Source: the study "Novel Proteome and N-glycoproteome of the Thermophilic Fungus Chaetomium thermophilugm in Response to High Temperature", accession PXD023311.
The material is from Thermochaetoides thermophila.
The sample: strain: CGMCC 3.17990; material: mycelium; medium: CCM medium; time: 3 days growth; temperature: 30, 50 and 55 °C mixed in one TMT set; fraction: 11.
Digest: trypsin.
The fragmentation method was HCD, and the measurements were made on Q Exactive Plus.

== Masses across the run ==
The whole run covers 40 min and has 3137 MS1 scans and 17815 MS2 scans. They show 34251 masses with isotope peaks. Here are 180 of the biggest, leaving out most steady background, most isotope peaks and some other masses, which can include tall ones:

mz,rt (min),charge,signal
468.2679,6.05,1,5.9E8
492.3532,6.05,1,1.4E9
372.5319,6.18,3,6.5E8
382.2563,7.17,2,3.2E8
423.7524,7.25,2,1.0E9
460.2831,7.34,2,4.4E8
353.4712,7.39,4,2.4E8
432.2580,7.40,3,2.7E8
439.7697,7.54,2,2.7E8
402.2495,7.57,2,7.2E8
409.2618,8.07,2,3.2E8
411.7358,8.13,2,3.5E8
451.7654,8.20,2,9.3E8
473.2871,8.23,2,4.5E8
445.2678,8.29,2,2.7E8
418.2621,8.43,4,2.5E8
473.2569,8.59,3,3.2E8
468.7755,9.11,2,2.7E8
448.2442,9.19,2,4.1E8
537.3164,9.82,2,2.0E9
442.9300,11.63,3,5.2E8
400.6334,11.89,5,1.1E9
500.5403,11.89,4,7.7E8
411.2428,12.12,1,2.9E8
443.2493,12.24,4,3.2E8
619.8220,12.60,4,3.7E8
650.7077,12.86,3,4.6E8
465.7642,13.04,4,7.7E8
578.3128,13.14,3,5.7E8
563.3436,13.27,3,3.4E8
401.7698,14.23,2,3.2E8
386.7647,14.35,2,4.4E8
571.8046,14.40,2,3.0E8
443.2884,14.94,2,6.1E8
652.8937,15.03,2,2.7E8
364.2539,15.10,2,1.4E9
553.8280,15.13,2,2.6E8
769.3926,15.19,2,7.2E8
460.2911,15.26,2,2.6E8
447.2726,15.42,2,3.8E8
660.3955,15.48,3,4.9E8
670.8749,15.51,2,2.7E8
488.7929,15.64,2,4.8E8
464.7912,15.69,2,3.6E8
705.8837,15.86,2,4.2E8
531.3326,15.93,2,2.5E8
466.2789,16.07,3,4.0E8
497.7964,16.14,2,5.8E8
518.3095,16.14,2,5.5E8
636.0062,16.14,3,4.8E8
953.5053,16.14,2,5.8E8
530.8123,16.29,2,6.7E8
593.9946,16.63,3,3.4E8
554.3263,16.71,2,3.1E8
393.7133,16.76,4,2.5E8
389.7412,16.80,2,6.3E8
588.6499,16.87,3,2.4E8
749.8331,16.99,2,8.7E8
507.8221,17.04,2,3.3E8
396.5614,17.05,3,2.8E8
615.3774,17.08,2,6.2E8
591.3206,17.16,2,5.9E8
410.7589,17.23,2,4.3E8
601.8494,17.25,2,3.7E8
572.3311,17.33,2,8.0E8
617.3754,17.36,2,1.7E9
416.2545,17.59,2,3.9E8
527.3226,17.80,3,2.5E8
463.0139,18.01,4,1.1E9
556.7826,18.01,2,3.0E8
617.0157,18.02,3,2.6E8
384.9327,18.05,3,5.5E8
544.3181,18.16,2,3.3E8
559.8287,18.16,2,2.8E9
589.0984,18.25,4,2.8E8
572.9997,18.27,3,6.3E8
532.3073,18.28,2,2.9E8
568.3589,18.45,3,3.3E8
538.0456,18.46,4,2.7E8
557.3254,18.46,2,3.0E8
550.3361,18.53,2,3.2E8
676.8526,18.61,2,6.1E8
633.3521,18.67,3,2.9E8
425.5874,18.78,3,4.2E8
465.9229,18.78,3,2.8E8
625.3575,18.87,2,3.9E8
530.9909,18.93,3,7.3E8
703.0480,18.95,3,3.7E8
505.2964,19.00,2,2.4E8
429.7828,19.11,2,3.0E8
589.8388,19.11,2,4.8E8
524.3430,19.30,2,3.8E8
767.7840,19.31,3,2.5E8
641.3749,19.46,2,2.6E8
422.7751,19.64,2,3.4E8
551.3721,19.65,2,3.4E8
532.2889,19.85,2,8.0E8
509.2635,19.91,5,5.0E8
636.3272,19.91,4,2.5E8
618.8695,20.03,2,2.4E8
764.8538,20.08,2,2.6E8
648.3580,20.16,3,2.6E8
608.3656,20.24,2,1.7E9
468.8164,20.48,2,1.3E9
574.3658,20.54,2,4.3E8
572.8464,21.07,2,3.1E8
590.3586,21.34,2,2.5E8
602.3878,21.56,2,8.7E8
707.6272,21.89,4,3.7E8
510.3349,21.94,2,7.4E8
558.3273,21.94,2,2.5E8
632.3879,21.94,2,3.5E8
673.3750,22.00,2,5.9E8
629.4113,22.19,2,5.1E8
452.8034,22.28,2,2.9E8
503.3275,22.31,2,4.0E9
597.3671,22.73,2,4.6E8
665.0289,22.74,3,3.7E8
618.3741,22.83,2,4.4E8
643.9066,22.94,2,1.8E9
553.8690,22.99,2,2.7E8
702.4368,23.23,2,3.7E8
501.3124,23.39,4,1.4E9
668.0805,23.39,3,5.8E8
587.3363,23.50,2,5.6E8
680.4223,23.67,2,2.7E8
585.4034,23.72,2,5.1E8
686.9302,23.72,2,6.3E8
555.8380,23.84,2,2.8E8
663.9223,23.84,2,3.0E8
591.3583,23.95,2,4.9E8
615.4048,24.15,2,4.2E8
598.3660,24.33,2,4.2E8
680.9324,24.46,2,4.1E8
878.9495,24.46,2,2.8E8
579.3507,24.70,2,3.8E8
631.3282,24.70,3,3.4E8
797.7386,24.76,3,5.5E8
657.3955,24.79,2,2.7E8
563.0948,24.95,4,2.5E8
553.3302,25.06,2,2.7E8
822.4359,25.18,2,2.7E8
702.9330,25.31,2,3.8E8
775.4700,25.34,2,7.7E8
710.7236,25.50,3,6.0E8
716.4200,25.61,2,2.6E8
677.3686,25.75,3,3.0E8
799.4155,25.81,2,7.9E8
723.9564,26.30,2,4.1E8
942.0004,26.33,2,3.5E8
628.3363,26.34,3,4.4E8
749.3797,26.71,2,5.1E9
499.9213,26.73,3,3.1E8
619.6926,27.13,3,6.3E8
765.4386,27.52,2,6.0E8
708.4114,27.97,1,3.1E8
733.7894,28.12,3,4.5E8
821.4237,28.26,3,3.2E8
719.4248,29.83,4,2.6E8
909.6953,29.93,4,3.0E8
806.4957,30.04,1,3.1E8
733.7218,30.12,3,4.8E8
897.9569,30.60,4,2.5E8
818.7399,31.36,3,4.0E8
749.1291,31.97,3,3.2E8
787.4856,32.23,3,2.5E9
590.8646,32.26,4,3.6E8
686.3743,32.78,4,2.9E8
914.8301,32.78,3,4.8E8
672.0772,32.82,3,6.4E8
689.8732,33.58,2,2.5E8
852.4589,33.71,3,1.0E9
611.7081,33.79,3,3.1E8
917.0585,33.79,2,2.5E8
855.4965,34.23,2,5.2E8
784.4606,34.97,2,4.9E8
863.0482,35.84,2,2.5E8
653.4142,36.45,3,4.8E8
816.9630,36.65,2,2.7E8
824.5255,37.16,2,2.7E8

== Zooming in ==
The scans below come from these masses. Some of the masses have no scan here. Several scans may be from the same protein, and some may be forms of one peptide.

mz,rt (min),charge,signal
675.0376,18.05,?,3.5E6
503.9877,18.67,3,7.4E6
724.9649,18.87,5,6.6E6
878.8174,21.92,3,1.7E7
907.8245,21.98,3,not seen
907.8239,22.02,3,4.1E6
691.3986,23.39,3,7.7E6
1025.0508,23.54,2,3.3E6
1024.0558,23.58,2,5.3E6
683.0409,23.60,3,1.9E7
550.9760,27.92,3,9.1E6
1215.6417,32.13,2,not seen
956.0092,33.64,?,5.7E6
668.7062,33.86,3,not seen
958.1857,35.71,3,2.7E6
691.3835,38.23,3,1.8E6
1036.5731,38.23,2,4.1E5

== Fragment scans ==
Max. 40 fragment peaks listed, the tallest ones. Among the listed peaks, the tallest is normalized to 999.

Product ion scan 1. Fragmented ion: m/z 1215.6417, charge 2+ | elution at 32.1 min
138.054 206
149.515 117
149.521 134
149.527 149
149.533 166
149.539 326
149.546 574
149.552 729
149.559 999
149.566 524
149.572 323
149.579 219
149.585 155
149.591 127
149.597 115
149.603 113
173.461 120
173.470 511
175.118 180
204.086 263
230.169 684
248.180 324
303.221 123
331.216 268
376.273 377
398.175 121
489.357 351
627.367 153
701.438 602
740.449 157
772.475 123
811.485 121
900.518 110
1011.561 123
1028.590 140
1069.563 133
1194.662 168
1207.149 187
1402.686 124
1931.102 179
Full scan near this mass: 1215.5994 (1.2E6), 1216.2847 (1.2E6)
Rank 1: [TMT6plex]-TPAQLAEEFADQQAPDLK[TMT6plex] (confidence 0.99)
Peak annotations:
y1: 376.273
y2: 489.357
y4: 701.438
y5: 772.475
y7: 1028.590
b1: 331.216
b4: 627.367
b5: 740.449
b6: 811.485
b8: 1069.563
b11: 1402.686
y7-NH3: 1011.561
a1: 303.221
whole tag: 230.169

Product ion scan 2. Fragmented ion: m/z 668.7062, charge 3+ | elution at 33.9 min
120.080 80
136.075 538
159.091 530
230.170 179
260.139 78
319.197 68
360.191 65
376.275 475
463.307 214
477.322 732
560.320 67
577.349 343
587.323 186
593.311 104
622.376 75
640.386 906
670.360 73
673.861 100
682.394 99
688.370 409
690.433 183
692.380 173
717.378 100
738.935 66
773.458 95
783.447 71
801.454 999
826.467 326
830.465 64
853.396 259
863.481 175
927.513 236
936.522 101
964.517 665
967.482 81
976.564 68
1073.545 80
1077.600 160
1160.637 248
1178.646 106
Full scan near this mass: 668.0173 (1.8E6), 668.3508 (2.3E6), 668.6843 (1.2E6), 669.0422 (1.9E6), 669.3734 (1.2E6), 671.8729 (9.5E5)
Rank 1: [TMT6plex]-EIDTLYLTWYTK[TMT6plex] (confidence 0.99)
Peak annotations:
y1: 376.275
y2: 477.322
y3: 640.386
y4: 826.467
y5: 927.513
b3: 587.323
b4: 688.370
b5: 801.454
b6: 964.517
b7: 1077.600
b8: 1178.646
y3-H2O: 622.376
b4-H2O: 670.360
b5-H2O: 783.447
b8-H2O: 1160.637
a5: 773.458
a6: 936.522
immonium Y: 136.075
immonium W: 159.091
whole tag: 230.170

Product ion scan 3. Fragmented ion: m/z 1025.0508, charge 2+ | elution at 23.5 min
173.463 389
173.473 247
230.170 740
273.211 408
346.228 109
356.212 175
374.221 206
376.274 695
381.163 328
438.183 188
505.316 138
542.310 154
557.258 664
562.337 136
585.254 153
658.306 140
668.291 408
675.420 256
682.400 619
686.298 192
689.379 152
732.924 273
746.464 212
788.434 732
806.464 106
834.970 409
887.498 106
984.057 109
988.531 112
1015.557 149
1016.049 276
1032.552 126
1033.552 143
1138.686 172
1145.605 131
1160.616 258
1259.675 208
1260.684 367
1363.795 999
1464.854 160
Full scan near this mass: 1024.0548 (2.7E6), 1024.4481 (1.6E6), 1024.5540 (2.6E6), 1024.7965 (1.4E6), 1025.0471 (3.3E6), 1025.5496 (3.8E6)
Rank 1: [TMT6plex]-GSPAFTIEQVPEADK[TMT6plex] picked at isotope +2 (confidence 0.90)
Peak annotations:
y1: 376.274
y3: 562.337
y5: 788.434
y6: 887.498
y7: 1015.557
b2: 374.221
b4: 542.310
b5: 689.379
b8: 1032.552
b9: 1160.616
b10: 1259.675
b2-H2O: 356.212
a2: 346.228
whole tag: 230.170
b8 iso1: 1033.552
b10 iso1: 1260.684

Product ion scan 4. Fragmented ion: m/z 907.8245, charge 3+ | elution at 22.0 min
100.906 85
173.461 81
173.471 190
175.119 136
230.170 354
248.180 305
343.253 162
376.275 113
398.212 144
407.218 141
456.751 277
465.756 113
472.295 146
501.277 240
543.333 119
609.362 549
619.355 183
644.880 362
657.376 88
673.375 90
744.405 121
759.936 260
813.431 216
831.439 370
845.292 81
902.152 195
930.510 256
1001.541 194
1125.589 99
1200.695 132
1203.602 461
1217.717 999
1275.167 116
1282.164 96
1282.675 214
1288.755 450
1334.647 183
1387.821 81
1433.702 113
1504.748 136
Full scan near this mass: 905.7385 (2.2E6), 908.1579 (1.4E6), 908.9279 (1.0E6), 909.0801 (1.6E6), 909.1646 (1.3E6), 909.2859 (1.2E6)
Rank 1: [TMT6plex]-LEANSSVASDMVAPGSK[TMT6plex]PIYAR (confidence 0.99)
Peak annotations:
y1: 175.119
y5: 619.355
y9: 1217.717
y9++: 609.362
y10: 1288.755
y10++: 644.880
y11: 1387.821
y12++: 759.936
y20++: 1125.589
b1: 343.253
b2: 472.295
b3: 543.333
b4: 657.376
b5: 744.405
b6: 831.439
b7: 930.510
b8: 1001.541
b10: 1203.602
b11: 1334.647
b12: 1433.702
b13: 1504.748
y9-NH3: 1200.695
b6-H2O: 813.431
parent-NH3+++: 902.152
whole tag: 230.170

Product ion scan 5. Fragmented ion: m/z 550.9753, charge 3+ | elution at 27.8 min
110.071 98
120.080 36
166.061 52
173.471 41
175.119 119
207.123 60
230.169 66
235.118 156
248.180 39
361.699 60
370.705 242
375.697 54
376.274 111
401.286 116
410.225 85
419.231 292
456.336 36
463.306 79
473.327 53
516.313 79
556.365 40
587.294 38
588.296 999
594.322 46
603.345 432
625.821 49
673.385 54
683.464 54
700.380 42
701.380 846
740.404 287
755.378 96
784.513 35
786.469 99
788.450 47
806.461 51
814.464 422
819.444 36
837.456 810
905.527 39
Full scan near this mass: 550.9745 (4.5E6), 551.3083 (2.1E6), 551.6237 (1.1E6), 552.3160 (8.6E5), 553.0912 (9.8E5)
Rank 1: [TMT6plex]-GWDLLPHSDLIR (confidence 0.99)
Peak annotations:
y1: 175.119
y3: 401.286
y4: 516.313
y5: 603.345
y6: 740.404
y6++: 370.705
y7: 837.456
y7++: 419.231
b3: 588.296
b4: 701.380
b5: 814.464
b9++: 625.821
y6-H2O++: 361.699
y7-H2O: 819.444
y7-H2O++: 410.225
a4: 673.385
a5: 786.469
PH-CO internal: 207.123
PH internal: 235.118
immonium H: 110.071
whole tag: 230.169

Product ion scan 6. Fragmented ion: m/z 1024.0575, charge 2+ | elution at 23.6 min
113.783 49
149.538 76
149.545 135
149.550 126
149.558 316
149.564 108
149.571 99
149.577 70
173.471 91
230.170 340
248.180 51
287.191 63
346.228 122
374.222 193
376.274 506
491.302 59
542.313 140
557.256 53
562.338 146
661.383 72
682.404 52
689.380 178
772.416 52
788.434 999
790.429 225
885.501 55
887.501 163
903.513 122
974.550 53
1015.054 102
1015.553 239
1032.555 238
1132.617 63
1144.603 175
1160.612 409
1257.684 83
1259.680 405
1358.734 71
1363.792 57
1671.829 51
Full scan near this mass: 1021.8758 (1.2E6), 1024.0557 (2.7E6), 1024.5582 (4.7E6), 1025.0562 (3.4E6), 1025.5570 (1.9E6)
Rank 1: [TMT6plex]-GSPAFTIEQVPEADK[TMT6plex] (confidence 0.99)
Peak annotations:
y1: 376.274
y2: 491.302
y3: 562.338
y5: 788.434
y6: 887.501
y7: 1015.553
y8: 1144.603
y9: 1257.684
y10: 1358.734
b1: 287.191
b2: 374.222
b4: 542.313
b5: 689.380
b6: 790.429
b7: 903.513
b8: 1032.555
b9: 1160.612
b10: 1259.680
b14: 1671.829
b6-H2O: 772.416
b7-H2O: 885.501
a2: 346.228
a5: 661.383
a9: 1132.617
parent-H2O++: 1015.054
whole tag: 230.170

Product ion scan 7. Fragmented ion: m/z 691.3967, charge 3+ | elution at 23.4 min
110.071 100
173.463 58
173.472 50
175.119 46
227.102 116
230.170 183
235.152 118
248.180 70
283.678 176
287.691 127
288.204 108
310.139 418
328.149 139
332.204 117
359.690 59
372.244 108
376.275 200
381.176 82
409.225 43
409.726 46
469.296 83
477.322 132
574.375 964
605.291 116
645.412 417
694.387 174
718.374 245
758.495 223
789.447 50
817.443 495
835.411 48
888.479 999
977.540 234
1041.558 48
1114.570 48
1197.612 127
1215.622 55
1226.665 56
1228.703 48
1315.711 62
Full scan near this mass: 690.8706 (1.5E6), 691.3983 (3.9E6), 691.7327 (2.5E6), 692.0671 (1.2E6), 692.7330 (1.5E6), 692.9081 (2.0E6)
Rank 1: [TMT6plex]-TNC[Carbamidomethyl]LVAPETVIAPTK[TMT6plex] (confidence 0.99)
Peak annotations:
y1: 376.275
y2: 477.322
y3: 574.375
y3++: 287.691
y4: 645.412
y5: 758.495
b3: 605.291
b4: 718.374
b5: 817.443
b6: 888.479
b8: 1114.570
b9: 1215.622
b9-H2O: 1197.612
a5: 789.447
PE internal: 227.102
PET-H2O internal: 310.139
PET internal: 328.149
whole tag: 230.170

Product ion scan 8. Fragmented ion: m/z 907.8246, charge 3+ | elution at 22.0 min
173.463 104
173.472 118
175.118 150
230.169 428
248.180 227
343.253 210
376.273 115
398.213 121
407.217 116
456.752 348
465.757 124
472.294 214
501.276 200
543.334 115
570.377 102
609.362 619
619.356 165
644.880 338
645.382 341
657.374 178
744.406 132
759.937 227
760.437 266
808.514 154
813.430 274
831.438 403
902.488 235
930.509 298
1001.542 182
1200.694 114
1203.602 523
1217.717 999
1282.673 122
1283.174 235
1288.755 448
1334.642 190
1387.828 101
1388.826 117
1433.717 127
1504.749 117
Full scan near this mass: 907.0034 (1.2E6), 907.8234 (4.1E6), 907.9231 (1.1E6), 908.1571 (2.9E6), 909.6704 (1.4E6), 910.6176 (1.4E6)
Same precursor as scan 4 and at about the same time. Recurring here: scan 4's y1, y5, y9, y9++, y10, y10++, y11 and y12++.
Rank 1: [TMT6plex]-LEANSSVASDMVAPGSK[TMT6plex]PIYAR (confidence 0.99)
Peak annotations:
y1: 175.118
y5: 619.356
y9: 1217.717
y9++: 609.362
y10: 1288.755
y10++: 644.880
y11: 1387.828
y12++: 759.937
b1: 343.253
b2: 472.294
b3: 543.334
b4: 657.374
b5: 744.406
b6: 831.438
b7: 930.509
b8: 1001.542
b10: 1203.602
b11: 1334.642
b12: 1433.717
b13: 1504.749
y9-NH3: 1200.694
b6-H2O: 813.430
whole tag: 230.169
y10++ iso1: 645.382
y12++ iso1: 760.437
y11 iso1: 1388.826

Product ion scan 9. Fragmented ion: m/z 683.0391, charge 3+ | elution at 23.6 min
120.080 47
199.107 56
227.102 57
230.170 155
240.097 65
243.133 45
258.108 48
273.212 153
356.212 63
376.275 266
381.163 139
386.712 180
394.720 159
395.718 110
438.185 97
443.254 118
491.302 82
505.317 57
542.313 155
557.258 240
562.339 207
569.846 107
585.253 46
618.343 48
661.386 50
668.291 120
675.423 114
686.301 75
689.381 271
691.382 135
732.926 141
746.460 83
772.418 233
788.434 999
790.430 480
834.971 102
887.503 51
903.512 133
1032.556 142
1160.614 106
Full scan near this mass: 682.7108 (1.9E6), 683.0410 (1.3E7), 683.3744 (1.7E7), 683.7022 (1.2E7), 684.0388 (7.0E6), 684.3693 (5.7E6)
Same neutral mass as scan 6, at another charge and at about the same time. The peaks in common include that scan's b7, b8, b9, y1, y2, y3, y5 and y6.
Rank 1: [TMT6plex]-GSPAFTIEQVPEADK[TMT6plex] (confidence 0.99)
Peak annotations:
y1: 376.275
y2: 491.302
y3: 562.339
y4: 691.382
y5: 788.434
y5++: 394.720
y6: 887.503
b4: 542.313
b5: 689.381
b6: 790.430
b7: 903.512
b8: 1032.556
b9: 1160.614
b2-H2O: 356.212
b6-H2O: 772.418
a5: 661.386
PE-CO internal: 199.107
PE internal: 227.102
EQ-H2O internal: 240.097
IE internal: 243.133
EQ internal: 258.108
immonium F: 120.080
whole tag: 230.170

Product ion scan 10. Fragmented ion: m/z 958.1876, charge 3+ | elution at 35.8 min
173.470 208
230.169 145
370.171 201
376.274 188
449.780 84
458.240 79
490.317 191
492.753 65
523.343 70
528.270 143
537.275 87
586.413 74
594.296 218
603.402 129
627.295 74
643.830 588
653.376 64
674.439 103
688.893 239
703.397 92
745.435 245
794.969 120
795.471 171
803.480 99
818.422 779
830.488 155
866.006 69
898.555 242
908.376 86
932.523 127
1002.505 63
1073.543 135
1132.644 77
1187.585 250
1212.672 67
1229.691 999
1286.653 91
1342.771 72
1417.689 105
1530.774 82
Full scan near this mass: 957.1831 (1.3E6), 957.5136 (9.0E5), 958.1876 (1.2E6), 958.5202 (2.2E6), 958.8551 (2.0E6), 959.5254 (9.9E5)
Rank 1: [TMT6plex]-WSSLDPSANVMLIPSIEEAINK[TMT6plex] (confidence 0.99)
Peak annotations:
y1: 376.274
y2: 490.317
y3: 603.402
y4: 674.439
y5: 803.480
y6: 932.523
y8: 1132.644
y9: 1229.691
y10: 1342.771
b4: 703.397
b5: 818.422
b7: 1002.505
b8: 1073.543
b9: 1187.585
b10: 1286.653
b11: 1417.689
b12: 1530.774
y9-NH3: 1212.672
PSAN internal: 370.171
NVML internal: 458.240
PSIEEA internal: 627.295
whole tag: 230.169

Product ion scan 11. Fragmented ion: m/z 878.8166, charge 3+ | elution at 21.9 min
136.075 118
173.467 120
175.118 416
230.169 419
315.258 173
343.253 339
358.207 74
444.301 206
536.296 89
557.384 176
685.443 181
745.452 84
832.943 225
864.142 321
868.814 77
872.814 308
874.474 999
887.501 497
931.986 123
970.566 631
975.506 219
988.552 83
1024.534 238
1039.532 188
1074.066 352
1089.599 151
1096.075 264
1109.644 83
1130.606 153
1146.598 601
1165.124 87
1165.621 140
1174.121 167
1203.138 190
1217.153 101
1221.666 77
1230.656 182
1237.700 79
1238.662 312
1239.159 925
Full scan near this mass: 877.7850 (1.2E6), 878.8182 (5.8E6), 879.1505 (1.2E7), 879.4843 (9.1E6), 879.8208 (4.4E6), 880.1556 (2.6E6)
Rank 1: [TMT6plex]-LTLQSDTTYQQRPQSAVISLR (confidence 0.99)
Peak annotations:
y1: 175.118
y7: 745.452
y9: 970.566
y15++: 874.474
y16++: 931.986
y17++: 975.506
y18++: 1039.532
y19++: 1096.075
y20++: 1146.598
b1: 343.253
b2: 444.301
b3: 557.384
b4: 685.443
b6: 887.501
b7: 988.552
b8: 1089.599
b12++: 832.943
b16++: 1024.534
b17++: 1074.066
b18++: 1130.606
b19++: 1174.121
b20++: 1230.656
y3-NH3: 358.207
y10-NH3: 1109.644
y11-NH3: 1237.700
b19-H2O++: 1165.124
b19-NH3++: 1165.621
b20-H2O++: 1221.666
a1: 315.258
parent-H2O+++: 872.814
immonium Y: 136.075
whole tag: 230.169

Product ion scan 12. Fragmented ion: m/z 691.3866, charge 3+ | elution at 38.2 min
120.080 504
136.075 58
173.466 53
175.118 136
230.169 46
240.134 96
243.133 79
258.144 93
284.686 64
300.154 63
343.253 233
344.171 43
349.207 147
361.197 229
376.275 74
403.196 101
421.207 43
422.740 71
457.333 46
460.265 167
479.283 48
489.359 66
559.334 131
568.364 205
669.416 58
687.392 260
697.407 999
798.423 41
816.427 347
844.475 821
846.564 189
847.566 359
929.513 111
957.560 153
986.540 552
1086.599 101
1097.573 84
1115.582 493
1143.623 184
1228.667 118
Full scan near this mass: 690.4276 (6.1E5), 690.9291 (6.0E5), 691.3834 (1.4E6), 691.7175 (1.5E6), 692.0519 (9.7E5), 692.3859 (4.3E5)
Rank 1: [TMT6plex]-LPQEFIEGLEQVVWR (confidence 0.90)
Peak annotations:
y1: 175.118
y2: 361.197
y3: 460.265
y4: 559.334
y5: 687.392
y6: 816.427
y7: 929.513
y8: 986.540
y9: 1115.582
y10: 1228.667
b1: 343.253
b3: 568.364
b4: 697.407
b5: 844.475
b6: 957.560
b7: 1086.599
b8: 1143.623
y2-NH3: 344.171
y6-H2O: 798.423
y9-H2O: 1097.573
a4: 669.416
IE internal: 243.133
IEG internal: 300.154
immonium F: 120.080
whole tag: 230.169

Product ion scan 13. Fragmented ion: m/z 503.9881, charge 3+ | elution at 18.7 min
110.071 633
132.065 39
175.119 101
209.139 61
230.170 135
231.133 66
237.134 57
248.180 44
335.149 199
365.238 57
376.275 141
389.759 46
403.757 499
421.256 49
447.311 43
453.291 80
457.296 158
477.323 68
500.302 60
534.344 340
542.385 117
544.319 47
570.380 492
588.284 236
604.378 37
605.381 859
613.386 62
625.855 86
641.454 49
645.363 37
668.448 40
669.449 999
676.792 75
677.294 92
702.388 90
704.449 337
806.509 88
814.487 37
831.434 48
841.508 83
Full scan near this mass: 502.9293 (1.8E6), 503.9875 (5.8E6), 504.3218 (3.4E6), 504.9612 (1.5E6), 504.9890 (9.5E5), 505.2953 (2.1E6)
Rank 1: [TMT6plex]-LNIVHVAGTK[TMT6plex] (confidence 0.99)
Peak annotations:
y1: 376.275
y2: 477.323
y3: 534.344
y4: 605.381
y5: 704.449
y6: 841.508
y6++: 421.256
b2: 457.296
b3: 570.380
b4: 669.449
b5: 806.509
b5++: 403.757
b6++: 453.291
a3: 542.385
a4: 641.454
VH-CO internal: 209.139
VH internal: 237.134
immonium H: 110.071
whole tag: 230.170

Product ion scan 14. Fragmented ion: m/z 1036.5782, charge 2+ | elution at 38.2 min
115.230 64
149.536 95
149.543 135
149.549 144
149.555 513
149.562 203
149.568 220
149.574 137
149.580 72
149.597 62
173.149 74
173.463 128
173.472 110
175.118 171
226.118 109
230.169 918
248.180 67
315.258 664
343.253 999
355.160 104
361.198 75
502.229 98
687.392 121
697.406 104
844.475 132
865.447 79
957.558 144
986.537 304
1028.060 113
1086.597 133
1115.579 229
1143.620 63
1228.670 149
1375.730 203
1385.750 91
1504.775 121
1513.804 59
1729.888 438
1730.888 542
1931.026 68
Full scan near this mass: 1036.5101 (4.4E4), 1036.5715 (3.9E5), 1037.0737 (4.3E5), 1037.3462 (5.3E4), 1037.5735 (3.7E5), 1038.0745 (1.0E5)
The same neutral mass as scan 12, in a different charge state and at about the same time. Recurring here: that scan's b7, b8, y1, y2, y5, y8, y9 and y10.
Rank 1: [TMT6plex]-LPQEFIEGLEQVVWR (confidence 0.90)
Peak annotations:
y1: 175.118
y2: 361.198
y5: 687.392
y8: 986.537
y9: 1115.579
y10: 1228.670
y11: 1375.730
y12: 1504.775
y14: 1729.888
y14++: 865.447
b1: 343.253
b4: 697.406
b5: 844.475
b6: 957.558
b7: 1086.597
b8: 1143.620
b10: 1385.750
b11: 1513.804
a1: 315.258
parent-NH3++: 1028.060
PQ internal: 226.118
PQE internal: 355.160
PQEF internal: 502.229
whole tag: 230.169
y14 iso1: 1730.888

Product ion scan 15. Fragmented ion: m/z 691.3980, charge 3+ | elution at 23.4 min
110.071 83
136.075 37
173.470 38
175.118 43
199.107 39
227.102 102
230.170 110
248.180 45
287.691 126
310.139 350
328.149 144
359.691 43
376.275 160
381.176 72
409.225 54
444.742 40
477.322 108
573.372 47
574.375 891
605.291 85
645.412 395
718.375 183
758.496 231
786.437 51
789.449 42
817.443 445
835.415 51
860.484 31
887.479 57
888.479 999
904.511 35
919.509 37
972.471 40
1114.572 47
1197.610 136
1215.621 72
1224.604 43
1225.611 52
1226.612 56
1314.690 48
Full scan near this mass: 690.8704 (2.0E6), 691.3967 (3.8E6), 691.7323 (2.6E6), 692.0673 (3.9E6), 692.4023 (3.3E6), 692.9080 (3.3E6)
The same precursor as scan 7 and at about the same time. The peaks in common include that scan's b8, b9, y1, y2, y3, y3++, y4 and y5.
Rank 1: [TMT6plex]-TNC[Carbamidomethyl]LVAPETVIAPTK[TMT6plex] (confidence 0.99)
Peak annotations:
y1: 376.275
y2: 477.322
y3: 574.375
y3++: 287.691
y4: 645.412
y5: 758.496
b3: 605.291
b4: 718.375
b5: 817.443
b6: 888.479
b8: 1114.572
b9: 1215.621
b10: 1314.690
b9-H2O: 1197.610
a5: 789.449
a6: 860.484
PT internal: 199.107
PE internal: 227.102
PET-H2O internal: 310.139
PET internal: 328.149
whole tag: 230.170

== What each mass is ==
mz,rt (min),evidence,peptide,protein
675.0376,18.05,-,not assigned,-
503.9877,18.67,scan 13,[TMT6plex]-LNIVHVAGTK[TMT6plex],Folylpolyglutamate synthase (G0SHY7)
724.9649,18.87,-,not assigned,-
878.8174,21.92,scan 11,[TMT6plex]-LTLQSDTTYQQRPQSAVISLR,Autophagy-related protein 27 (G0RYL7)
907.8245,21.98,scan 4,[TMT6plex]-LEANSSVASDMVAPGSK[TMT6plex]PIYAR,Folylpolyglutamate synthase (G0SHY7)
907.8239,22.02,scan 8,[TMT6plex]-LEANSSVASDMVAPGSK[TMT6plex]PIYAR,Folylpolyglutamate synthase (G0SHY7)
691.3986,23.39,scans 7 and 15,[TMT6plex]-TNC[Carbamidomethyl]LVAPETVIAPTK[TMT6plex],Small ribosomal subunit protein uS10m (G0S4E2)
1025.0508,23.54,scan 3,[TMT6plex]-GSPAFTIEQVPEADK[TMT6plex] picked at isotope +2,Folylpolyglutamate synthase (G0SHY7)
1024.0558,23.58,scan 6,[TMT6plex]-GSPAFTIEQVPEADK[TMT6plex],Folylpolyglutamate synthase (G0SHY7)
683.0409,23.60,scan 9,[TMT6plex]-GSPAFTIEQVPEADK[TMT6plex],Folylpolyglutamate synthase (G0SHY7)
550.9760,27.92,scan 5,[TMT6plex]-GWDLLPHSDLIR,Autophagy-related protein 27 (G0RYL7)
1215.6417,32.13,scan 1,[TMT6plex]-TPAQLAEEFADQQAPDLK[TMT6plex],Small ribosomal subunit protein uS10m (G0S4E2)
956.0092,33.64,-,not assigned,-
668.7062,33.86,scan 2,[TMT6plex]-EIDTLYLTWYTK[TMT6plex],Autophagy-related protein 27 (G0RYL7)
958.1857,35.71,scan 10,[TMT6plex]-WSSLDPSANVMLIPSIEEAINK[TMT6plex],Folylpolyglutamate synthase (G0SHY7)
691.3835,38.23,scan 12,[TMT6plex]-LPQEFIEGLEQVVWR,Folylpolyglutamate synthase (G0SHY7)
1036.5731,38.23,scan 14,[TMT6plex]-LPQEFIEGLEQVVWR,Folylpolyglutamate synthase (G0SHY7)

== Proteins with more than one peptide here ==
- Scans 1, 7 and 15: 2 peptides of Small ribosomal subunit protein uS10m (CTHT_0022500, G0S4E2, Chaetomium thermophilum). These scans cover residues 546-560 and 633-650 of its 711 residues.
- Scans 2, 5 and 11: 3 peptides of Autophagy-related protein 27 (CTHT_0007140, G0RYL7, Chaetomium thermophilum). These scans cover residues 155-175, 253-264 and 318-329 of its 358 residues.
- Scans 3, 4, 6, 8, 9, 10, 12, 13 and 14: 5 peptides of Folylpolyglutamate synthase (CTHT_0073840, G0SHY7, Chaetomium thermophilum). These scans cover residues 60-69, 133-154, 225-239, 302-316 and 436-457 of its 494 residues.